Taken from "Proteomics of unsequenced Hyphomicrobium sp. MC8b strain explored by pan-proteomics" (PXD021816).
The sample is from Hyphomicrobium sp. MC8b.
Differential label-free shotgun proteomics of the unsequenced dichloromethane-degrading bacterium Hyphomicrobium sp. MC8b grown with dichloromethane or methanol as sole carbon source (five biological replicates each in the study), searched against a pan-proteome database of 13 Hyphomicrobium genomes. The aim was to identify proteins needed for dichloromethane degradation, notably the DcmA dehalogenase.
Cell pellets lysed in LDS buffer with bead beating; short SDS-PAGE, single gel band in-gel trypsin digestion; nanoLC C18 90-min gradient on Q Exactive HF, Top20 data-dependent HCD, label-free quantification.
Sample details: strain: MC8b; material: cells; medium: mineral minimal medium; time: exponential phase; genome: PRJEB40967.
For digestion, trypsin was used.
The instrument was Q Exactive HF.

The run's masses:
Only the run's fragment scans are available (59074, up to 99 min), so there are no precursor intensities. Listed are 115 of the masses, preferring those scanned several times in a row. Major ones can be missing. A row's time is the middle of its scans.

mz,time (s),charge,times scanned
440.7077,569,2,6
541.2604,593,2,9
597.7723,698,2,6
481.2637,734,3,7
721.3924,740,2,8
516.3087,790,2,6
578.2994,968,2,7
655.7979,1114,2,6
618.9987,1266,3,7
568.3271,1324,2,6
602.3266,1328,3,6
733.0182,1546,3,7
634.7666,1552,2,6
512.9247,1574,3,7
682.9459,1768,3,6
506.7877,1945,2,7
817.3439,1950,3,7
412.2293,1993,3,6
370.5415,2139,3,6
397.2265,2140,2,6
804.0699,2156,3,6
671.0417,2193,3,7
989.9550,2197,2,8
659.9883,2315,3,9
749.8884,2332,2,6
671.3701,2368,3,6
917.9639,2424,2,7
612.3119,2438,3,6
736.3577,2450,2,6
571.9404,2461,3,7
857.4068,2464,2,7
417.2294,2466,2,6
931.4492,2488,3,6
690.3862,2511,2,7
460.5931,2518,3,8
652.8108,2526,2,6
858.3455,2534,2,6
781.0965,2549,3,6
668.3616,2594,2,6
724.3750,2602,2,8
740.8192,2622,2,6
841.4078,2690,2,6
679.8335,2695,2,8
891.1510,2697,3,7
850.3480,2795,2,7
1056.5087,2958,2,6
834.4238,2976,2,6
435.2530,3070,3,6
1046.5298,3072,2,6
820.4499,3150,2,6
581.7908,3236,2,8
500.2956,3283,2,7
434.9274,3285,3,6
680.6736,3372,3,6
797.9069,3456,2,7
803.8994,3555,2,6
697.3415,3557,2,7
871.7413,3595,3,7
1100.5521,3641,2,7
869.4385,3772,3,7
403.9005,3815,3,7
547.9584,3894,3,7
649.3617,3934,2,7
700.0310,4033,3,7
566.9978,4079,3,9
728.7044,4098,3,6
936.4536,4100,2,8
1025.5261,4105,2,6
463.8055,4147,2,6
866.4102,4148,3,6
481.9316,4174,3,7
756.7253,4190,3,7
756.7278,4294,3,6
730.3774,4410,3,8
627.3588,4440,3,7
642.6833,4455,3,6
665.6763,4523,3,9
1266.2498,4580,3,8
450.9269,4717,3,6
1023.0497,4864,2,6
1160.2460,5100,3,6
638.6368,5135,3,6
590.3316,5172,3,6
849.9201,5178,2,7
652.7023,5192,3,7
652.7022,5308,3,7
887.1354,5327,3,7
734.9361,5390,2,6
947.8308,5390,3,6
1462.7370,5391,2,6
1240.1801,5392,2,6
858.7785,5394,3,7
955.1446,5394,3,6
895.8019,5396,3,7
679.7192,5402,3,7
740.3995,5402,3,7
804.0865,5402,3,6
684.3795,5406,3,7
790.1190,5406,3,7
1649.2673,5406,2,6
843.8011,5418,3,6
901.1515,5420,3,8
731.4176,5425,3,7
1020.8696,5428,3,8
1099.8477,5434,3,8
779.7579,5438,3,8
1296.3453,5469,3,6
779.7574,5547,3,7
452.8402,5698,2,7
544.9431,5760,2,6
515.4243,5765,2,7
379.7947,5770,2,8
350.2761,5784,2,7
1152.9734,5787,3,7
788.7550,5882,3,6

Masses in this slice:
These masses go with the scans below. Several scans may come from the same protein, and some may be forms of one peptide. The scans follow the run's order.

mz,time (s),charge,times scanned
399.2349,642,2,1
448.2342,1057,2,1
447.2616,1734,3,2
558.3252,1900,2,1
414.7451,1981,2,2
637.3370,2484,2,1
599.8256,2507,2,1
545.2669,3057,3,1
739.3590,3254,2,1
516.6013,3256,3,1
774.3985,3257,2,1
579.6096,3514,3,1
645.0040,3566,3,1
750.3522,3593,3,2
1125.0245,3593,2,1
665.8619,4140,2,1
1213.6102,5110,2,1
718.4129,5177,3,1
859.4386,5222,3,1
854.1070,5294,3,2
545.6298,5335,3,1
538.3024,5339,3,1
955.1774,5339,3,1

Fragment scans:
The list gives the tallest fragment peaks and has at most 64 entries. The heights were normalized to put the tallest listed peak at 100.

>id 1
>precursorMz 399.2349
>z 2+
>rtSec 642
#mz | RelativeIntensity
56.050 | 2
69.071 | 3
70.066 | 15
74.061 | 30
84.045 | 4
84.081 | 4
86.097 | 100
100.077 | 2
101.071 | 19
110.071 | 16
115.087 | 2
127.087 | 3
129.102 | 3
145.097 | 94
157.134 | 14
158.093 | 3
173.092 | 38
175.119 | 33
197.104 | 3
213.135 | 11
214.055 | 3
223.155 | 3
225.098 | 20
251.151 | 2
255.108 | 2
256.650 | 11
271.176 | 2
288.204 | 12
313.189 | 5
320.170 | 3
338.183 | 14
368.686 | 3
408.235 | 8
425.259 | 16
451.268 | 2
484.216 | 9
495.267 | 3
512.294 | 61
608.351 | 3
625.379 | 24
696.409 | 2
Interpretation: TAISHIR
Certainty: 0.95
Competing matches: n/a
From: Elongation factor 4 (lepA, A0A1I7MU48, Hyphomicrobium facile)
Assignments:
| m/z | ion |
|---|---|
| 175.119 | y1 |
| 288.204 | y2 |
| 425.259 | y3 |
| 512.294 | y4 |
| 256.650 | y4++ |
| 625.379 | y5 |
| 313.189 | y5++ |
| 696.409 | y6 |
| 173.092 | b2 |
| 158.093 | y1-NH3 |
| 271.176 | y2-NH3 |
| 408.235 | y3-NH3 |
| 495.267 | y4-NH3 |
| 608.351 | y5-NH3 |
| 74.061 | a1 |
| 145.097 | a2 |
| 197.104 | SH-CO internal |
| 223.155 | HI-CO internal |
| 225.098 | SH internal |
| 251.151 | HI internal |
| 320.170 | ISH-H2O internal |
| 338.183 | ISH internal |
| 451.268 | ISHI internal |
| 86.097 | imm(L/I) |
| 110.071 | imm(H) |

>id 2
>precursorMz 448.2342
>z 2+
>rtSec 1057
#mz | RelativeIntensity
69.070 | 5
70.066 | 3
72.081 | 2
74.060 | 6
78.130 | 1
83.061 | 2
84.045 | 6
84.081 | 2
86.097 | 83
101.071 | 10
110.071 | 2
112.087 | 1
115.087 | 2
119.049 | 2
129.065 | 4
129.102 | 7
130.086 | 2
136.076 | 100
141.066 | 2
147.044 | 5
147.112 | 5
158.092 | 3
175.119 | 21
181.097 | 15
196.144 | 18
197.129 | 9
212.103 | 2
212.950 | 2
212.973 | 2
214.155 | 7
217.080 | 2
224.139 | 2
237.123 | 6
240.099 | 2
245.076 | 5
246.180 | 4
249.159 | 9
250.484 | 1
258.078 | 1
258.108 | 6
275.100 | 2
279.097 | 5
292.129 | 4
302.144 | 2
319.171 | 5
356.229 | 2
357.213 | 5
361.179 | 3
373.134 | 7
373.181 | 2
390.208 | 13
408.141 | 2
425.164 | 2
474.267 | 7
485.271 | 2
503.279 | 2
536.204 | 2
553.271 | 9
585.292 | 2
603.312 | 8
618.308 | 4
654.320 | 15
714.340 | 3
Interpretation: QLTYAGSR
Certainty: 0.85
Competing matches: n/a
From: Elongation factor 4 (lepA, A0A1I7MU48, Hyphomicrobium facile)
Assignments:
| m/z | ion |
|---|---|
| 175.119 | y1 |
| 319.171 | y3 |
| 390.208 | y4 |
| 553.271 | y5 |
| 654.320 | y6 |
| 158.092 | y1-NH3 |
| 302.144 | y3-NH3 |
| 373.181 | y4-NH3 |
| 224.139 | b2-H2O |
| 101.071 | a1 |
| 214.155 | a2 |
| 129.065 | AG internal |
| 292.129 | YAG internal |
| 74.060 | imm(T) |
| 84.045 | imm(Q-NH3) |
| 86.097 | imm(L/I) |
| 112.087 | imm(R-NH3) |
| 136.076 | imm(Y) |

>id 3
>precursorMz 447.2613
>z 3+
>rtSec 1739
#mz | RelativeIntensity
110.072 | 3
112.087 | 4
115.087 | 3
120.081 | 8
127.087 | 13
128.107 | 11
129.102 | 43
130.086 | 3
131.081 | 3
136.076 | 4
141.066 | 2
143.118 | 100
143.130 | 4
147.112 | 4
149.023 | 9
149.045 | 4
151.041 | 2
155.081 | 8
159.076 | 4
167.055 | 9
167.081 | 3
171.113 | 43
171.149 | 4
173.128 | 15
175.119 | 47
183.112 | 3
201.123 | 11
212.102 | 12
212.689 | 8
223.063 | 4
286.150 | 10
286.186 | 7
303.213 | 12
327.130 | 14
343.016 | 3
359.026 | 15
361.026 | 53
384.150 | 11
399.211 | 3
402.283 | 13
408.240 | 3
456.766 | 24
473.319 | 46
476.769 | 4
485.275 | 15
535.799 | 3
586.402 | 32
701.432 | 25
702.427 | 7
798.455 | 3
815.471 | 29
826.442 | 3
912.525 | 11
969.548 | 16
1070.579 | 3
Interpretation: AVVTGPNDIAVKR
Certainty: 0.99
Competing matches: n/a
From: Alpha-2-macroglobulin (HYPDE_22753, N0B203, Hyphomicrobium denitrificans)
Assignments:
| m/z | ion |
|---|---|
| 175.119 | y1 |
| 303.213 | y2 |
| 402.283 | y3 |
| 473.319 | y4 |
| 586.402 | y5 |
| 701.432 | y6 |
| 815.471 | y7 |
| 408.240 | y7++ |
| 912.525 | y8 |
| 456.766 | y8++ |
| 969.548 | y9 |
| 485.275 | y9++ |
| 535.799 | y10++ |
| 171.113 | b2 |
| 286.186 | y2-NH3 |
| 798.455 | y7-NH3 |
| 476.769 | y9-NH3++ |
| 143.118 | a2 |
| 127.087 | GP-CO internal |
| 131.081 | TG-CO internal |
| 141.066 | TG-H2O internal |
| 155.081 | GP internal |
| 159.076 | TG internal |
| 173.128 | VT-CO internal |
| 183.112 | VT-H2O internal |
| 201.123 | VT internal |
| 212.102 | PN internal |
| 327.130 | PND internal |
| 384.150 | GPND internal |
| 112.087 | imm(R-NH3) |

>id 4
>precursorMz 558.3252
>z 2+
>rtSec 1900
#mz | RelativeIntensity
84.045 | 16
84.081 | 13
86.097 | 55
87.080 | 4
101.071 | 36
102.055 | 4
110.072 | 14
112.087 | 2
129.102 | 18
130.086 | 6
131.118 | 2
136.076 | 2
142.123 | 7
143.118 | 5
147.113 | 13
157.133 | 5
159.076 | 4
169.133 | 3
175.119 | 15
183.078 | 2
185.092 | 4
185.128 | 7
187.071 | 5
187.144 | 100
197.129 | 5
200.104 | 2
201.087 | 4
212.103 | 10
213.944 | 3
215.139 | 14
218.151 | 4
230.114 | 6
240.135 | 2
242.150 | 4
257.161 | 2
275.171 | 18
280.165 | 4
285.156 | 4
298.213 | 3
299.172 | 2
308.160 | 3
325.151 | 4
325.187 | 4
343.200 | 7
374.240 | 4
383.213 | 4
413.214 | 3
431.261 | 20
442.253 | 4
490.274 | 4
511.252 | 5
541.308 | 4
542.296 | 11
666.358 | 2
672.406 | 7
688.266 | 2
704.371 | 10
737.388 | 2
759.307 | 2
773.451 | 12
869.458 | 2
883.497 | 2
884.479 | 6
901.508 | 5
Interpretation: TLQTIQGVGAK
Certainty: 0.99
Competing matches: n/a
From: Holliday junction branch migration complex subunit RuvA (ruvA, N0B720, Hyphomicrobium denitrificans)
Assignments:
| m/z | ion |
|---|---|
| 147.113 | y1 |
| 218.151 | y2 |
| 275.171 | y3 |
| 374.240 | y4 |
| 431.261 | y5 |
| 280.165 | y6++ |
| 672.406 | y7 |
| 773.451 | y8 |
| 901.508 | y9 |
| 215.139 | b2 |
| 343.200 | b3 |
| 129.102 | y1-H2O |
| 130.086 | y1-NH3 |
| 257.161 | y3-H2O |
| 542.296 | y6-NH3 |
| 883.497 | y9-H2O |
| 884.479 | y9-NH3 |
| 442.253 | y9-H2O++ |
| 197.129 | b2-H2O |
| 325.187 | b3-H2O |
| 187.144 | a2 |
| 212.103 | QT-H2O internal |
| 230.114 | QT internal |
| 242.150 | LQ internal |
| 285.156 | QGV internal |
| 299.172 | IQG internal |
| 84.045 | imm(Q-NH3) |
| 84.081 | imm(K-NH3) |
| 86.097 | imm(L/I) |
| 101.071 | imm(Q) |

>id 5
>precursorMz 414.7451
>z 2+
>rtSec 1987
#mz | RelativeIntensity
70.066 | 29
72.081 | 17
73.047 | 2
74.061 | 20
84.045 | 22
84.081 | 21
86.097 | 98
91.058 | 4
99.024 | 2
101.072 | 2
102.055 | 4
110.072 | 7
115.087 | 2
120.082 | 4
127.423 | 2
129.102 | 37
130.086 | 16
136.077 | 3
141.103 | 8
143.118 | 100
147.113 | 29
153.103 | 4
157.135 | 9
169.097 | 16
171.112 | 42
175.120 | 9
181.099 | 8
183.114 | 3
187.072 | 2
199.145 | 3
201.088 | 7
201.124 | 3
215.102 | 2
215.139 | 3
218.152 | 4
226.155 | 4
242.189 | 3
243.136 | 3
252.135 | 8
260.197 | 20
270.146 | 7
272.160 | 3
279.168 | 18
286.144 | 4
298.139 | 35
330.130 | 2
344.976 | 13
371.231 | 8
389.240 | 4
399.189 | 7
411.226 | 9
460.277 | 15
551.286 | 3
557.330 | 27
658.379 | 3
Interpretation: GLTPAELK
Certainty: 0.99
Competing matches: n/a
From: Alpha-2-macroglobulin (HYPDE_22753, N0B203, Hyphomicrobium denitrificans)
Assignments:
| m/z | ion |
|---|---|
| 147.113 | y1 |
| 260.197 | y2 |
| 389.240 | y3 |
| 460.277 | y4 |
| 557.330 | y5 |
| 279.168 | y5++ |
| 658.379 | y6 |
| 171.112 | b2 |
| 272.160 | b3 |
| 129.102 | y1-H2O |
| 130.086 | y1-NH3 |
| 371.231 | y3-H2O |
| 153.103 | b2-H2O |
| 551.286 | b6-H2O |
| 143.118 | a2 |
| 141.103 | PA-CO internal |
| 169.097 | PA internal |
| 201.088 | AE internal |
| 215.139 | LT internal |
| 243.136 | EL internal |
| 252.135 | TPA-H2O internal |
| 270.146 | TPA internal |
| 298.139 | PAE internal |
| 399.189 | TPAE internal |
| 411.226 | PAEL internal |
| 70.066 | imm(P) |
| 74.061 | imm(T) |
| 84.045 | imm(E-H2O) |
| 84.081 | imm(K-NH3) |
| 86.097 | imm(L/I) |
| 102.055 | imm(E) |

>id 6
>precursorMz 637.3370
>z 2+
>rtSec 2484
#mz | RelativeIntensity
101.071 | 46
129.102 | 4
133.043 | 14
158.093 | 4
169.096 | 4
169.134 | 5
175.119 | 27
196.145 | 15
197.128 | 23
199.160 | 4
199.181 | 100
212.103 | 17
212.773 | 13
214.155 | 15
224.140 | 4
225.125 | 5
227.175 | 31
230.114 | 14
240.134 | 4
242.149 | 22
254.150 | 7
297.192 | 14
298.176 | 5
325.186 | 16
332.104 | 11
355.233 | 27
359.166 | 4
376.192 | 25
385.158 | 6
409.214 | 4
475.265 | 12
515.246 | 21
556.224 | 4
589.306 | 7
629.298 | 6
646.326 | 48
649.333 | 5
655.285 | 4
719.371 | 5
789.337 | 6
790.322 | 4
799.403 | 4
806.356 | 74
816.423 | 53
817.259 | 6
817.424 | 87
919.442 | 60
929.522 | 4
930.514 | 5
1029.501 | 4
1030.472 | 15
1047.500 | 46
Interpretation: LIQLC(cam)GNVSNR
Certainty: 0.99
Competing matches: n/a
From: Elongation factor 4 (lepA, A0A1I7MU48, Hyphomicrobium facile)
Assignments:
| m/z | ion |
|---|---|
| 175.119 | y1 |
| 376.192 | y3 |
| 475.265 | y4 |
| 589.306 | y5 |
| 646.326 | y6 |
| 806.356 | y7 |
| 919.442 | y8 |
| 1047.500 | y9 |
| 227.175 | b2 |
| 355.233 | b3 |
| 158.093 | y1-NH3 |
| 359.166 | y3-NH3 |
| 629.298 | y6-NH3 |
| 789.337 | y7-NH3 |
| 1030.472 | y9-NH3 |
| 515.246 | y9-H2O++ |
| 199.181 | a2 |
| 214.155 | IQ-CO internal |
| 242.149 | IQ internal |
| 332.104 | C(cam)GN internal |
| 101.071 | imm(Q) |
| 133.043 | imm(C(cam)) |

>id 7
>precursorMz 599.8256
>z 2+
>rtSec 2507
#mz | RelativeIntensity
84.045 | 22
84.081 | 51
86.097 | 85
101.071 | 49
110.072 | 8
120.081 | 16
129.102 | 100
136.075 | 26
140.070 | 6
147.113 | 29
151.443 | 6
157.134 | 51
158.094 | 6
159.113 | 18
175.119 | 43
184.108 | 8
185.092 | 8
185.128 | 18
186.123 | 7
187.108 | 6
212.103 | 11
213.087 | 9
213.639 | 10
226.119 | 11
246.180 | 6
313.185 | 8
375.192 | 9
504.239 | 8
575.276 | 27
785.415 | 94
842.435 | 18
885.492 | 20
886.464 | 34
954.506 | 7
Interpretation: ALQTPLAEAER
Certainty: 0.99
Competing matches: n/a
From: Cell division protein FtsA (ftsA, A0A1I7MU62, Hyphomicrobium facile)
Assignments:
| m/z | ion |
|---|---|
| 175.119 | y1 |
| 375.192 | y3 |
| 504.239 | y4 |
| 575.276 | y5 |
| 785.415 | y7 |
| 886.464 | y8 |
| 185.128 | b2 |
| 313.185 | b3 |
| 158.094 | y1-NH3 |
| 157.134 | a2 |
| 84.045 | imm(E-H2O) |
| 86.097 | imm(L/I) |
| 101.071 | imm(Q) |

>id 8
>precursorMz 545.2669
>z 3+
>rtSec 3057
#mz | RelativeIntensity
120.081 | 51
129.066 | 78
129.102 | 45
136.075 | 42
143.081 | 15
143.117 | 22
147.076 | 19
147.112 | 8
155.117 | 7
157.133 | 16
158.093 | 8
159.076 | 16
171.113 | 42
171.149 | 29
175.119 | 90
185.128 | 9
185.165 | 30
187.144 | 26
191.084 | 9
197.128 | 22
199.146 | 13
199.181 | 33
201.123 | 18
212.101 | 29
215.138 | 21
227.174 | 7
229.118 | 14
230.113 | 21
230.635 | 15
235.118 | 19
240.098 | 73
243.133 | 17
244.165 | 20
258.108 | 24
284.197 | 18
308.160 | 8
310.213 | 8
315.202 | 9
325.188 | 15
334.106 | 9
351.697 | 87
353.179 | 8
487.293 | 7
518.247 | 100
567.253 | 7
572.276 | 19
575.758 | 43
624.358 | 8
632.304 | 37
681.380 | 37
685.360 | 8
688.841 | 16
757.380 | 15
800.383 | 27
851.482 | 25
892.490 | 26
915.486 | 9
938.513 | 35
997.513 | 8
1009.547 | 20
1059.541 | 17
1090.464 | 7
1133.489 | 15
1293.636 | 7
Interpretation: EQILDSMDIERER
Certainty: 0.99
Competing matches: n/a
From: Elongation factor 4 (lepA, A0A1I7MU48, Hyphomicrobium facile)
Assignments:
| m/z | ion |
|---|---|
| 175.119 | y1 |
| 230.635 | y3++ |
| 351.697 | y5++ |
| 518.247 | y8++ |
| 575.758 | y9++ |
| 632.304 | y10++ |
| 688.841 | y11++ |
| 258.108 | b2 |
| 158.093 | y1-NH3 |
| 572.276 | y4-NH3 |
| 685.360 | y5-NH3 |
| 800.383 | y6-NH3 |
| 1133.489 | y9-NH3 |
| 240.098 | b2-H2O |
| 353.179 | b3-H2O |
| 230.113 | a2 |
| 334.106 | DSM internal |

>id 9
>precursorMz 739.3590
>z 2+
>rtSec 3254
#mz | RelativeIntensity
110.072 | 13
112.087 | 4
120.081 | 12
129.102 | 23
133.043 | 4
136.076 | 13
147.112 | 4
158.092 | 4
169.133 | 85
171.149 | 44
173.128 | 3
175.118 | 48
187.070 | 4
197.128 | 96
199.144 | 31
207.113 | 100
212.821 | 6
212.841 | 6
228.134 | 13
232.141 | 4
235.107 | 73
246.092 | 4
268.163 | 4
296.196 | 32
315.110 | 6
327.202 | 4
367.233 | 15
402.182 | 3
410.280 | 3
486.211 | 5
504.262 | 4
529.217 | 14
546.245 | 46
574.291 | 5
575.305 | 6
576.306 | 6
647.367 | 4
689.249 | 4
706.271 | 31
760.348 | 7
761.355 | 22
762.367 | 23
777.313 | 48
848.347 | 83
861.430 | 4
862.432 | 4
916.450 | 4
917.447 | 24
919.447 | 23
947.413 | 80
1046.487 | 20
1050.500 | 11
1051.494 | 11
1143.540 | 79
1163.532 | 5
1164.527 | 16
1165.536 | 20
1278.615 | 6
Interpretation: SFVPVVAAC(cam)PGC(cam)GR as its M+1 isotope
Certainty: 0.99
Competing matches: n/a
From: 4-hydroxy-3-methylbut-2-en-1-yl diphosphate synthase (flavodoxin) (ispG, A0A1I7NQ51, Hyphomicrobium facile)
Assignments:
| m/z | ion |
|---|---|
| 175.118 | y1 |
| 232.141 | y2 |
| 546.245 | y5 |
| 706.271 | y6 |
| 777.313 | y7 |
| 848.347 | y8 |
| 947.413 | y9 |
| 1046.487 | y10 |
| 1143.540 | y11 |
| 235.107 | b2 |
| 158.092 | y1-NH3 |
| 529.217 | y5-NH3 |
| 689.249 | y6-NH3 |
| 207.113 | a2 |
| 169.133 | VP-CO internal |
| 171.149 | VV-CO internal |
| 197.128 | VP internal |
| 199.144 | VV internal |
| 296.196 | VPV internal |
| 315.110 | C(cam)PG internal |
| 367.233 | PVVA internal |
| 402.182 | VAAC(cam) internal |
| 112.087 | imm(R-NH3) |
| 120.081 | imm(F) |
| 133.043 | imm(C(cam)) |

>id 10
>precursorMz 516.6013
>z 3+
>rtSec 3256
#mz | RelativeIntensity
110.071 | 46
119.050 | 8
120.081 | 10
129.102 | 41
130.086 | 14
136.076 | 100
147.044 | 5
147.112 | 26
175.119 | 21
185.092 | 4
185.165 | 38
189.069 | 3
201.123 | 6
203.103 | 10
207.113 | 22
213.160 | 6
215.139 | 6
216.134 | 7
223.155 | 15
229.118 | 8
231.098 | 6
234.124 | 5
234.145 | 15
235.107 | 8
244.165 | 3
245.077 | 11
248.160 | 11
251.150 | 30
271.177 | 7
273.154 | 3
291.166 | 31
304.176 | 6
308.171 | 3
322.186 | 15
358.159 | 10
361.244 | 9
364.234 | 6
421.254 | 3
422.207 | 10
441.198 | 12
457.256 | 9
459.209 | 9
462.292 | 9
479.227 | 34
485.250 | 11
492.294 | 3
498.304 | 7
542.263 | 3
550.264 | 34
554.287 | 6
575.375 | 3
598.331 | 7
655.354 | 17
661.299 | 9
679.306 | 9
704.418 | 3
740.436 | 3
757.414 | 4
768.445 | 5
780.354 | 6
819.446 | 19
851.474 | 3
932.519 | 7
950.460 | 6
Interpretation: YALHLGLTEAGMGSK
Certainty: 0.99
Competing matches: n/a
From: 4-hydroxy-3-methylbut-2-en-1-yl diphosphate synthase (flavodoxin) (ispG, A0A1I7NQ51, Hyphomicrobium facile)
Assignments:
| m/z | ion |
|---|---|
| 147.112 | y1 |
| 234.145 | y2 |
| 291.166 | y3 |
| 422.207 | y4 |
| 479.227 | y5 |
| 550.264 | y6 |
| 679.306 | y7 |
| 780.354 | y8 |
| 950.460 | y10 |
| 235.107 | b2 |
| 485.250 | b4 |
| 598.331 | b5 |
| 655.354 | b6 |
| 768.445 | b7 |
| 129.102 | y1-H2O |
| 130.086 | y1-NH3 |
| 216.134 | y2-H2O |
| 273.154 | y3-H2O |
| 661.299 | y7-H2O |
| 234.124 | b4-H2O++ |
| 851.474 | b8-H2O |
| 207.113 | a2 |
| 457.256 | a4 |
| 189.069 | GM internal |
| 203.103 | TE-CO internal |
| 215.139 | LT internal |
| 223.155 | LH-CO internal |
| 231.098 | TE internal |
| 251.150 | LH internal |
| 308.171 | HLG internal |
| 322.186 | ALH internal |
| 364.234 | LHL internal |
| 421.254 | LHLG internal |
| 110.071 | imm(H) |
| 136.076 | imm(Y) |
Further peaks fit a co-eluting peptide: VLDELTLTK/2 at m/z 516.30, with b2 213.160, y2 248.160, y3 361.244, y4 462.292, y5 575.375, y6 704.418, y7 819.446

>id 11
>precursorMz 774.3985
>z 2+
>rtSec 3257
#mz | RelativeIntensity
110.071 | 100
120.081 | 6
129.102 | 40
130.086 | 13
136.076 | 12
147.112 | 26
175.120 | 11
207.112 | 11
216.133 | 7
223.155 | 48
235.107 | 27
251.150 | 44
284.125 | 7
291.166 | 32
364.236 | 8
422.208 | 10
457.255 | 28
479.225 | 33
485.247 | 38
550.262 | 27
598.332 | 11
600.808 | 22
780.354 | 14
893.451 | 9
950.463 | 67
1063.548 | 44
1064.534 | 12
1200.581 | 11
Same neutral mass as scan 10, in a different charge state and at about the same time. Shared peaks include scan 10's b5, y1, y3, y4, y5, y6, y8 and y10.
Interpretation: YALHLGLTEAGMGSK
Certainty: 0.99
Competing matches: n/a
From: 4-hydroxy-3-methylbut-2-en-1-yl diphosphate synthase (flavodoxin) (ispG, A0A1I7NQ51, Hyphomicrobium facile)
Assignments:
| m/z | ion |
|---|---|
| 147.112 | y1 |
| 291.166 | y3 |
| 422.208 | y4 |
| 479.225 | y5 |
| 550.262 | y6 |
| 780.354 | y8 |
| 893.451 | y9 |
| 950.463 | y10 |
| 1063.548 | y11 |
| 1200.581 | y12 |
| 600.808 | y12++ |
| 235.107 | b2 |
| 485.247 | b4 |
| 598.332 | b5 |
| 129.102 | y1-H2O |
| 130.086 | y1-NH3 |
| 216.133 | y2-H2O |
| 207.112 | a2 |
| 457.255 | a4 |
| 223.155 | LH-CO internal |
| 251.150 | LH internal |
| 364.236 | LHL internal |
| 110.071 | imm(H) |
| 136.076 | imm(Y) |

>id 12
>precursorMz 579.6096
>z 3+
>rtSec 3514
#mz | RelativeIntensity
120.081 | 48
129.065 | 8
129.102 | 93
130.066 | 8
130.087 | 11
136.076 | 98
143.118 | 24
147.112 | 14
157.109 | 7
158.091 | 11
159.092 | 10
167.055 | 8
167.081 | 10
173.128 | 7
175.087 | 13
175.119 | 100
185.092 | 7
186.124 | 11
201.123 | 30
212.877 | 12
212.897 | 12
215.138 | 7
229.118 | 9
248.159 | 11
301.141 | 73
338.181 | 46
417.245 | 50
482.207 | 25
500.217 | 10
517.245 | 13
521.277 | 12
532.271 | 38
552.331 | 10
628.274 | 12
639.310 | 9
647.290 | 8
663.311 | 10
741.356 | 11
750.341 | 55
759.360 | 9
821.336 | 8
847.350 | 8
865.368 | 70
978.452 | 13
Interpretation: EMKEQILDSMDIER
Certainty: 0.98
Competing matches: n/a
From: Elongation factor 4 (lepA, A0A1I7MU48, Hyphomicrobium facile)
Assignments:
| m/z | ion |
|---|---|
| 175.119 | y1 |
| 417.245 | y3 |
| 532.271 | y4 |
| 663.311 | y5 |
| 750.341 | y6 |
| 865.368 | y7 |
| 978.452 | y8 |
| 759.360 | b6 |
| 157.109 | y1-H2O |
| 158.091 | y1-NH3 |
| 500.217 | b4-H2O |
| 628.274 | b5-H2O |
| 741.356 | b6-H2O |
| 517.245 | MKEQ internal |

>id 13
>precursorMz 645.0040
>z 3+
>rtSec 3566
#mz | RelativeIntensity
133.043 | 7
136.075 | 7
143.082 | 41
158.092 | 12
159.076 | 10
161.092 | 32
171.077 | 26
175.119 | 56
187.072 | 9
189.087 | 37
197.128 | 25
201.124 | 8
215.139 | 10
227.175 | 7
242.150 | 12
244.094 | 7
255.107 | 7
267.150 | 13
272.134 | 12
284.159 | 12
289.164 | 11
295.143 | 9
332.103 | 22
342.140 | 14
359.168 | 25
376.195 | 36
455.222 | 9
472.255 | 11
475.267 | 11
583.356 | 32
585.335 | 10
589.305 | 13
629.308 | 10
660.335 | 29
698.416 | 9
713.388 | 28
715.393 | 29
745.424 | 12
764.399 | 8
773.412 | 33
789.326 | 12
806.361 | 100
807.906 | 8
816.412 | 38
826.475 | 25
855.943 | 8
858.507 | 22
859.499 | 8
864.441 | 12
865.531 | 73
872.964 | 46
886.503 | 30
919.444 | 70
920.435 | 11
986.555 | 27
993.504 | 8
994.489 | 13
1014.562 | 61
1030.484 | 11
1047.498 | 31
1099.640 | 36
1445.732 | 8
Against scan 6, this peptide measures about 659.33 Da heavier. The peaks in common include that scan's y1, y3, y4, y5, y7, y8 and y9. Moved by the same mass: scan 6's b2 to 886.503 (b8 here), b3 to 1014.562 (b9 here).
Interpretation: STLSDRLIQLC(cam)GNVSNR
Certainty: 0.99
Competing matches: n/a
From: Elongation factor 4 (lepA, A0A1I7MU48, Hyphomicrobium facile)
Assignments:
| m/z | ion |
|---|---|
| 175.119 | y1 |
| 289.164 | y2 |
| 376.195 | y3 |
| 475.267 | y4 |
| 589.305 | y5 |
| 806.361 | y7 |
| 919.444 | y8 |
| 1047.498 | y9 |
| 715.393 | y12++ |
| 816.412 | y14++ |
| 872.964 | y15++ |
| 189.087 | b2 |
| 660.335 | b6 |
| 773.412 | b7 |
| 886.503 | b8 |
| 1014.562 | b9 |
| 158.092 | y1-NH3 |
| 272.134 | y2-NH3 |
| 359.168 | y3-NH3 |
| 629.308 | y6-NH3 |
| 789.326 | y7-NH3 |
| 1030.484 | y9-NH3 |
| 764.399 | y13-NH3++ |
| 807.906 | y14-NH3++ |
| 864.441 | y15-NH3++ |
| 171.077 | b2-H2O |
| 284.159 | b3-H2O |
| 161.092 | a2 |
| 745.424 | a7 |
| 858.507 | a8 |
| 197.128 | TL-H2O internal |
| 201.124 | LS internal |
| 215.139 | TL internal |
| 227.175 | LI internal |
| 242.150 | IQ internal |
| 332.103 | C(cam)GN internal |
| 472.255 | LSDR internal |
| 133.043 | imm(C(cam)) |

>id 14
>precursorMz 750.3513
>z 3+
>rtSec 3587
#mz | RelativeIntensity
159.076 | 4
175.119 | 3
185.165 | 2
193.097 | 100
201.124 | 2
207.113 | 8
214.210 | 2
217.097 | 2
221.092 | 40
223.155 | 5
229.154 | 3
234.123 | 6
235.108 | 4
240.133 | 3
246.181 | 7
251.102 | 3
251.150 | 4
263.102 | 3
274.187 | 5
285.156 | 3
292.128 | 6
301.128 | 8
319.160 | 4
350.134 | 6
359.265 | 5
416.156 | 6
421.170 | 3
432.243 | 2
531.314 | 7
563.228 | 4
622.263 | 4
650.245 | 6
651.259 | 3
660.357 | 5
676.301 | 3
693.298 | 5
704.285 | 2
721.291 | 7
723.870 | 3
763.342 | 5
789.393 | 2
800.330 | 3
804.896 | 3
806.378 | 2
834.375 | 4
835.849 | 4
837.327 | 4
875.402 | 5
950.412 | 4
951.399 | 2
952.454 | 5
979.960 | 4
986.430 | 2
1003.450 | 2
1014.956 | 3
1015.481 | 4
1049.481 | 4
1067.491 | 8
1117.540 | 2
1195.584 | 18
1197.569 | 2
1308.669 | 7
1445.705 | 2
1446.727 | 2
Interpretation: GYASFDYHIKDYEEGDLVK
Certainty: 0.99
Competing matches: n/a
From: Elongation factor 4 (lepA, A0A1I7MU48, Hyphomicrobium facile) (or a close relative)
Assignments:
| m/z | ion |
|---|---|
| 246.181 | y2 |
| 359.265 | y3 |
| 531.314 | y5 |
| 660.357 | y6 |
| 789.393 | y7 |
| 952.454 | y8 |
| 1067.491 | y9 |
| 1195.584 | y10 |
| 1308.669 | y11 |
| 804.896 | y13++ |
| 221.092 | b2 |
| 292.128 | b3 |
| 229.154 | y2-NH3 |
| 1049.481 | y9-H2O |
| 193.097 | a2 |
| 159.076 | AS internal |
| 207.113 | YA-CO internal |
| 223.155 | HI-CO internal |
| 235.108 | YA internal |
| 251.150 | HI internal |
| 263.102 | FD internal |
| 301.128 | YH internal |
| 350.134 | SFD internal |
| 416.156 | DYH internal |
| 421.170 | ASFD internal |
| 563.228 | FDYH internal |

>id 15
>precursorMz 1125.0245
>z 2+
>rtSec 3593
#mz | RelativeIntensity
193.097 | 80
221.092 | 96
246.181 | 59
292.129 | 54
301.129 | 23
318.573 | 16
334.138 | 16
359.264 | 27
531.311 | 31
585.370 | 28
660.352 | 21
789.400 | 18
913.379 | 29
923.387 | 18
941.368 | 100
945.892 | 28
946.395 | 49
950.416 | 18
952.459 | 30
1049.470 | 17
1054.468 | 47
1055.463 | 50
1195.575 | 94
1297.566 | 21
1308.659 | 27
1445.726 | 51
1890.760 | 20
Same neutral mass as scan 14, at another charge and at about the same time. The peaks in common include that scan's y2, y3, y5, y6, y7, y8, y10 and y11.
Interpretation: GYASFDYHIKDYEEGDLVK
Certainty: 0.99
Competing matches: n/a
From: Elongation factor 4 (lepA, A0A1I7MU48, Hyphomicrobium facile) (or a close relative)
Assignments:
| m/z | ion |
|---|---|
| 246.181 | y2 |
| 359.264 | y3 |
| 531.311 | y5 |
| 660.352 | y6 |
| 789.400 | y7 |
| 952.459 | y8 |
| 1195.575 | y10 |
| 1308.659 | y11 |
| 1445.726 | y12 |
| 221.092 | b2 |
| 292.129 | b3 |
| 941.368 | b8 |
| 1054.468 | b9 |
| 1297.566 | b11 |
| 1890.760 | b16 |
| 945.892 | b16++ |
| 1049.470 | y9-H2O |
| 193.097 | a2 |
| 913.379 | a8 |
| 301.129 | YH internal |
| 946.395 | b16++ 13C |
| 1055.463 | b9 13C |

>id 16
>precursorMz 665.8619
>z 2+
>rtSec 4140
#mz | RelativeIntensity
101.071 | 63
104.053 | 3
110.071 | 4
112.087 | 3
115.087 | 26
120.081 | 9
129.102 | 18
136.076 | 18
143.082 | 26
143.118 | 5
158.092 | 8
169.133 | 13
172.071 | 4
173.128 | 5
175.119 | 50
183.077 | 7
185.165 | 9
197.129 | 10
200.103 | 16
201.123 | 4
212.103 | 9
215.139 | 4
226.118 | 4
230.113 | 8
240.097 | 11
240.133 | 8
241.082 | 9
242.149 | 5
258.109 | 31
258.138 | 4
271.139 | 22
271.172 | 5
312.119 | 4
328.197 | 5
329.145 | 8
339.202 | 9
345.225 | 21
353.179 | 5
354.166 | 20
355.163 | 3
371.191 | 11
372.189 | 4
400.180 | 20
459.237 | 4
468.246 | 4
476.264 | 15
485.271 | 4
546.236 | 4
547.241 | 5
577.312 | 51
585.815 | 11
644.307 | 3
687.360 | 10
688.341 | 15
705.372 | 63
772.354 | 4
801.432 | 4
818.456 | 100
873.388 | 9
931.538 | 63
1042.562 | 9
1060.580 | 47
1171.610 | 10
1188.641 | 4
Interpretation: AAQELLQTMGLR
Certainty: 0.99
Competing matches: n/a
From: 4-hydroxy-3-methylbut-2-en-1-yl diphosphate synthase (flavodoxin) (ispG, A0A1I7NQ51, Hyphomicrobium facile)
Assignments:
| m/z | ion |
|---|---|
| 175.119 | y1 |
| 345.225 | y3 |
| 476.264 | y4 |
| 577.312 | y5 |
| 705.372 | y6 |
| 818.456 | y7 |
| 931.538 | y8 |
| 1060.580 | y9 |
| 1188.641 | y10 |
| 143.082 | b2 |
| 271.139 | b3 |
| 400.180 | b4 |
| 158.092 | y1-NH3 |
| 328.197 | y3-NH3 |
| 459.237 | y4-NH3 |
| 687.360 | y6-H2O |
| 688.341 | y6-NH3 |
| 801.432 | y7-NH3 |
| 1042.562 | y9-H2O |
| 1171.610 | y10-NH3 |
| 585.815 | y10-H2O++ |
| 115.087 | a2 |
| 372.189 | a4 |
| 200.103 | AQ internal |
| 212.103 | QT-H2O internal |
| 230.113 | QT internal |
| 240.097 | QE-H2O internal |
| 242.149 | LQ internal |
| 258.109 | QE internal |
| 329.145 | AQE internal |
| 353.179 | QEL-H2O internal |
| 371.191 | QEL internal |
| 101.071 | imm(Q) |
| 104.053 | imm(M) |
| 112.087 | imm(R-NH3) |

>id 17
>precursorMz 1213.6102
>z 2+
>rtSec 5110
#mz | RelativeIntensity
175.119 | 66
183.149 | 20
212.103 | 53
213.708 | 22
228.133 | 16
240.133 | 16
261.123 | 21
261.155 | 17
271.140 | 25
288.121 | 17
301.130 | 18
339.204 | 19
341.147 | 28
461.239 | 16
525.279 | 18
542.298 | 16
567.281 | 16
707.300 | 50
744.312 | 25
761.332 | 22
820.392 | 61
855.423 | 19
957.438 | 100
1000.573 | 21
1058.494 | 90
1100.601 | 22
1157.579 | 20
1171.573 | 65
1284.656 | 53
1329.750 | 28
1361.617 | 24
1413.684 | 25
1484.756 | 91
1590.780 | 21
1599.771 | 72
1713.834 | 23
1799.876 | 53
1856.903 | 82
Interpretation: IGVNWGSLDAELLTHLMDENAK
Certainty: 0.99
Competing matches: n/a
From: a variant or close relative of 4-hydroxy-3-methylbut-2-en-1-yl diphosphate synthase (flavodoxin) (ispG, A0A1I7NQ51, Hyphomicrobium facile)
Assignments:
| m/z | ion |
|---|---|
| 461.239 | y4 |
| 707.300 | y6 |
| 820.392 | y7 |
| 957.438 | y8 |
| 1058.494 | y9 |
| 1171.573 | y10 |
| 1284.656 | y11 |
| 1413.684 | y12 |
| 1484.756 | y13 |
| 1599.771 | y14 |
| 1799.876 | y16 |
| 1856.903 | y17 |
| 271.140 | GVN internal |
| 301.130 | NW internal |

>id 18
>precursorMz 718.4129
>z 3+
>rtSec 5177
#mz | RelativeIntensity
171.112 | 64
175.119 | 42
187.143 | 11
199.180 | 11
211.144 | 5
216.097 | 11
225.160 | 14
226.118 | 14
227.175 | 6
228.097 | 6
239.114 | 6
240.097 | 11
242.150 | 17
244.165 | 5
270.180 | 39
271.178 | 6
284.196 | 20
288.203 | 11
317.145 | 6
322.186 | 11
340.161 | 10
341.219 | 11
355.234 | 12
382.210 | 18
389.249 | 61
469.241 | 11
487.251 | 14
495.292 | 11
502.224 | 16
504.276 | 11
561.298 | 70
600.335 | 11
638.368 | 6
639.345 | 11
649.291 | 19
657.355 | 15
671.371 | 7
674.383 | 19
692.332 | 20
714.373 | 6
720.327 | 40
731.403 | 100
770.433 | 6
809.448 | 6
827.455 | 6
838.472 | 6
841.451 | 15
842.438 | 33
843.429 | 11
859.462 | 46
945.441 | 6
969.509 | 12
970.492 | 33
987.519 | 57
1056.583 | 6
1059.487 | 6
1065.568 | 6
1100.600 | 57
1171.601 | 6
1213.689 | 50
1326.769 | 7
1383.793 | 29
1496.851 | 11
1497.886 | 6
Interpretation: GIVASSAALGILLQQGIGDTIR
Certainty: 0.99
Competing matches: n/a
From: 4-hydroxy-3-methylbut-2-en-1-yl diphosphate synthase (flavodoxin) (ispG, A0A1I7NQ51, Hyphomicrobium facile)
Assignments:
| m/z | ion |
|---|---|
| 175.119 | y1 |
| 288.203 | y2 |
| 389.249 | y3 |
| 504.276 | y4 |
| 561.298 | y5 |
| 674.383 | y6 |
| 731.403 | y7 |
| 859.462 | y8 |
| 987.519 | y9 |
| 1100.600 | y10 |
| 1213.689 | y11 |
| 1326.769 | y12 |
| 1383.793 | y13 |
| 171.112 | b2 |
| 270.180 | b3 |
| 341.219 | b4 |
| 657.355 | b8 |
| 770.433 | b9 |
| 827.455 | b10 |
| 271.178 | y2-NH3 |
| 487.251 | y4-NH3 |
| 714.373 | y7-NH3 |
| 841.451 | y8-H2O |
| 842.438 | y8-NH3 |
| 969.509 | y9-H2O |
| 970.492 | y9-NH3 |
| 639.345 | b8-H2O |
| 809.448 | b10-H2O |
| 199.180 | IL-CO internal |
| 227.175 | IL internal |
| 242.150 | LQ internal |
| 284.196 | IVA internal |
| 317.145 | ASSA internal |
| 355.234 | LLQ internal |

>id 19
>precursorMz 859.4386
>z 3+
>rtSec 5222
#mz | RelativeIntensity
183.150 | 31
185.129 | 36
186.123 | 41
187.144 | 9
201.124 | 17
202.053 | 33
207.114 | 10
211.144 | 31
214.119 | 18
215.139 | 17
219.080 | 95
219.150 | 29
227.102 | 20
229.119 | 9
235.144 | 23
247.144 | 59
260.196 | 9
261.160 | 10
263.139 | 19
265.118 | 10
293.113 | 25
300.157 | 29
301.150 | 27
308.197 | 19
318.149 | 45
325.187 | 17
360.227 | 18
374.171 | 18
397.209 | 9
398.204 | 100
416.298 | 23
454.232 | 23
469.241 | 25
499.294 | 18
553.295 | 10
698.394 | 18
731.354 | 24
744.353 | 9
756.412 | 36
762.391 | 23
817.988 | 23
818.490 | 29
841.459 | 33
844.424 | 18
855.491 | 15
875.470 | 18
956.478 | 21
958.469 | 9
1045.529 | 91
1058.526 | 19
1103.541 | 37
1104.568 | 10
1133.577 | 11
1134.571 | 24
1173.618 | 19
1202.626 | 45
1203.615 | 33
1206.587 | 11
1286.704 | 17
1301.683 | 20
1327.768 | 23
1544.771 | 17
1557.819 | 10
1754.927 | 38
Interpretation: AM(ox)VVYELPLNEVVFDFYDRLK
Certainty: 0.99
Competing matches: n/a
From: Elongation factor 4 (lepA, A0A1I7MU48, Hyphomicrobium facile)
Assignments:
| m/z | ion |
|---|---|
| 260.196 | y2 |
| 416.298 | y3 |
| 841.459 | y6 |
| 956.478 | y7 |
| 1103.541 | y8 |
| 1202.626 | y9 |
| 1301.683 | y10 |
| 1544.771 | y12 |
| 1754.927 | y14 |
| 219.080 | b2 |
| 318.149 | b3 |
| 1206.587 | b20-H2O++ |
| 325.187 | PLN internal |
| 454.232 | PLNE internal |
| 553.295 | PLNEV internal |

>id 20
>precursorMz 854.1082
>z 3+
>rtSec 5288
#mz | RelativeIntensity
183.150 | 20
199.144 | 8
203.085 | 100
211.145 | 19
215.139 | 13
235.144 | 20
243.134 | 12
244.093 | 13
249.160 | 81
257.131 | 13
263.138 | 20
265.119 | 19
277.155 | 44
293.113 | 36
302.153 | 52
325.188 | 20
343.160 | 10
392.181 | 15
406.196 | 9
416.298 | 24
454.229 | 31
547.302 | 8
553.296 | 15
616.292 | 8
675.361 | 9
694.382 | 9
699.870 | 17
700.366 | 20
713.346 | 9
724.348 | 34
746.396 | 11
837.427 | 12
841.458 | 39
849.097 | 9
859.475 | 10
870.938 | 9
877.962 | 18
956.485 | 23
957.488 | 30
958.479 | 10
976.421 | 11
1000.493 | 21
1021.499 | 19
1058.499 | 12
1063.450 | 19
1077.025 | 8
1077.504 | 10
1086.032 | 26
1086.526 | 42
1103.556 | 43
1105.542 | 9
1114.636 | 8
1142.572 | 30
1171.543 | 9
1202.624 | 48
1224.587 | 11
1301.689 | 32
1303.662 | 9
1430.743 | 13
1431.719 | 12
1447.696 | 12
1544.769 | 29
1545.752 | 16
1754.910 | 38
Relative to scan 19, the neutral mass is about 15.99 Da lighter. The peaks in common include scan 19's y3, y6, y7, y8, y9, y10, y12 and y14. Shifted by that mass: scan 19's b2 to 203.085, b3 to 302.153.
Interpretation: AMVVYELPLNEVVFDFYDRLK
Certainty: 0.99
Competing matches: n/a
From: Elongation factor 4 (lepA, A0A1I7MU48, Hyphomicrobium facile)
Assignments:
| m/z | ion |
|---|---|
| 416.298 | y3 |
| 694.382 | y5 |
| 841.458 | y6 |
| 956.485 | y7 |
| 1103.556 | y8 |
| 1202.624 | y9 |
| 1301.689 | y10 |
| 1430.743 | y11 |
| 1544.769 | y12 |
| 1754.910 | y14 |
| 877.962 | y14++ |
| 203.085 | b2 |
| 302.153 | b3 |
| 1086.526 | y8-NH3 |
| 325.188 | PLN internal |
| 343.160 | NEV internal |
| 392.181 | VYE internal |
| 406.196 | YEL internal |
| 454.229 | PLNE internal |
| 553.296 | PLNEV internal |

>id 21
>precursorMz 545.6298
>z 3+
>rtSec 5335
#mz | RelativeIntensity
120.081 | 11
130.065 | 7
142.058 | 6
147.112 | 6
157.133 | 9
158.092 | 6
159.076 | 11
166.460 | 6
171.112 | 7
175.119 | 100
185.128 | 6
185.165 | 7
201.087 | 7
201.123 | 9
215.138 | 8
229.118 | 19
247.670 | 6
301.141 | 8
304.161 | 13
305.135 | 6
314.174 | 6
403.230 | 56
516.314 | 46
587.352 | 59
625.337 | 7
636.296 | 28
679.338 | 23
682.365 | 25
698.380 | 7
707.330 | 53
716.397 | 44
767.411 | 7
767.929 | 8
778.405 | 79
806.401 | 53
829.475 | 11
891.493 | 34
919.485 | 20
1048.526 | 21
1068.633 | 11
Interpretation: TGLNVEAVLEAIVER and a sodium ion in place of a proton (+21.982 Da), position not fixed by the fragments
Certainty: 0.90
Competing matches: n/a
From: a variant or close relative of Elongation factor 4 (lepA, A0A1I7MU48, Hyphomicrobium facile)
Assignments:
| m/z | ion |
|---|---|
| 175.119 | y1 |
| 304.161 | y2 |
| 403.230 | y3 |
| 516.314 | y4 |
| 587.352 | y5 |
| 716.397 | y6 |
| 829.475 | y7 |
| 625.337 | y11++ |
| 682.365 | y12++ |
| 767.411 | y14++ |
| 159.076 | b2 |
| 636.296 | b6 |
| 707.330 | b7 |
| 806.401 | b8 |
| 919.485 | b9 |
| 1048.526 | b10 |
| 158.092 | y1-NH3 |
| 698.380 | y6-H2O |
| 679.338 | a7 |
| 778.405 | a8 |
| 891.493 | a9 |
| 157.133 | AI-CO internal |
| 171.112 | GL internal |
| 185.128 | AI internal |
| 201.087 | EA internal |
| 201.123 | VE-CO internal |
| 229.118 | VE internal |

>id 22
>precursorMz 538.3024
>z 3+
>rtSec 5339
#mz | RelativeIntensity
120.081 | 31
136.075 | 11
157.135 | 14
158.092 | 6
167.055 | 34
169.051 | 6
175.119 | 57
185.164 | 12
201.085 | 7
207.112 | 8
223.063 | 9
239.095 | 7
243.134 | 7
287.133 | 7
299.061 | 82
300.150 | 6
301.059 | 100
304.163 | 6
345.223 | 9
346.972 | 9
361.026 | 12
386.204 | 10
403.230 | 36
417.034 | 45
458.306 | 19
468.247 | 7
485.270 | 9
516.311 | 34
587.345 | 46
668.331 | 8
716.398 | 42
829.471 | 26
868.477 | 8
Against scan 21, the neutral mass is about 21.98 Da lighter. Shared peaks include that scan's y1, y2, y3, y4, y5, y6 and y7.
Interpretation: TGLNVEAVLEAIVER
Certainty: 0.99
Competing matches: n/a
From: a variant or close relative of Elongation factor 4 (lepA, A0A1I7MU48, Hyphomicrobium facile)
Assignments:
| m/z | ion |
|---|---|
| 175.119 | y1 |
| 304.163 | y2 |
| 403.230 | y3 |
| 516.311 | y4 |
| 587.345 | y5 |
| 716.398 | y6 |
| 829.471 | y7 |
| 386.204 | b4 |
| 485.270 | b5 |
| 158.092 | y1-NH3 |
| 287.133 | y2-NH3 |
| 468.247 | b5-NH3 |
| 668.331 | b7-NH3 |
| 201.085 | EA internal |
| 243.134 | LE internal |

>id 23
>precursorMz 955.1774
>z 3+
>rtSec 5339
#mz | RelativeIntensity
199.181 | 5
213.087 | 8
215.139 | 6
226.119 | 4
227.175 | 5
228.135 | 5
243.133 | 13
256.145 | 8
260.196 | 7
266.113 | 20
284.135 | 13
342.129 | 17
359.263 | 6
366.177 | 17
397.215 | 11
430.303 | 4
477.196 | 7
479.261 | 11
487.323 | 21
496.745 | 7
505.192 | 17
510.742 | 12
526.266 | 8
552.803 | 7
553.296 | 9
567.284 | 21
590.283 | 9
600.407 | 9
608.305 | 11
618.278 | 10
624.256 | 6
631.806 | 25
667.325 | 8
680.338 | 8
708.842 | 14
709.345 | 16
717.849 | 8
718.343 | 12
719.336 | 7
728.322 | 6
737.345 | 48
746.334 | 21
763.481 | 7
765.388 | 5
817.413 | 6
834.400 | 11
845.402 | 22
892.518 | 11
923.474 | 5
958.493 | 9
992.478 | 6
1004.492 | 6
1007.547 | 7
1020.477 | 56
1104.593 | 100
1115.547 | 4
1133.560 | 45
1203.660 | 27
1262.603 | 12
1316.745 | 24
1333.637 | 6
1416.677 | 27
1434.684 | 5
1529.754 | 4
Interpretation: unassigned

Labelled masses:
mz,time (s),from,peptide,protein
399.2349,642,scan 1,TAISHIR,lepA
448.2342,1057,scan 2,QLTYAGSR,lepA
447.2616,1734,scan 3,AVVTGPNDIAVKR,Alpha-2-macroglobulin (N0B203)
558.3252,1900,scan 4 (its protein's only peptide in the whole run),TLQTIQGVGAK,ruvA (rests on one peptide)
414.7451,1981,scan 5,GLTPAELK,Alpha-2-macroglobulin (N0B203)
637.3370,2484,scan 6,LIQLC(cam)GNVSNR,lepA
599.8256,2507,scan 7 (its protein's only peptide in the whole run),ALQTPLAEAER,ftsA (rests on one peptide)
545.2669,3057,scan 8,EQILDSMDIERER,lepA
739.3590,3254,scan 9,SFVPVVAAC(cam)PGC(cam)GR as its M+1 isotope,ispG
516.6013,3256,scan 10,YALHLGLTEAGMGSK,ispG
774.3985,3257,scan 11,YALHLGLTEAGMGSK,ispG
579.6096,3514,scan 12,EMKEQILDSMDIER,lepA
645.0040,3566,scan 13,STLSDRLIQLC(cam)GNVSNR,lepA
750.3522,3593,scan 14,GYASFDYHIKDYEEGDLVK,lepA (or a close relative)
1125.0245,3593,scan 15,GYASFDYHIKDYEEGDLVK,lepA (or a close relative)
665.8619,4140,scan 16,AAQELLQTMGLR,ispG
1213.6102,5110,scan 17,IGVNWGSLDAELLTHLMDENAK,a variant or close relative of ispG
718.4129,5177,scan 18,GIVASSAALGILLQQGIGDTIR,ispG
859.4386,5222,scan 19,AM(ox)VVYELPLNEVVFDFYDRLK,lepA
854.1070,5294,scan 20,AMVVYELPLNEVVFDFYDRLK,lepA
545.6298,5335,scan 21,TGLNVEAVLEAIVER with a sodium ion in place of a proton (+21.982 Da); the site is not settled,a variant or close relative of lepA
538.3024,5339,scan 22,TGLNVEAVLEAIVER,a variant or close relative of lepA
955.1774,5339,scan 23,unassigned,-

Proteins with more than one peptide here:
- Scans 1, 2, 6, 8, 12, 13, 14, 15, 19, 20, 21 and 22: 9 peptides of Elongation factor 4 (lepA, A0A1I7MU48, Hyphomicrobium facile) or of its close relatives.
- Scans 3 and 5: 2 peptides of Alpha-2-macroglobulin (HYPDE_22753, N0B203, Hyphomicrobium denitrificans). These scans cover residues 1210-1222 and 1555-1562 of its 1780 residues.
- Scans 9, 10, 11, 16, 17 and 18: 5 peptides of 4-hydroxy-3-methylbut-2-en-1-yl diphosphate synthase (flavodoxin) (ispG, A0A1I7NQ51, Hyphomicrobium facile) or of its close relatives.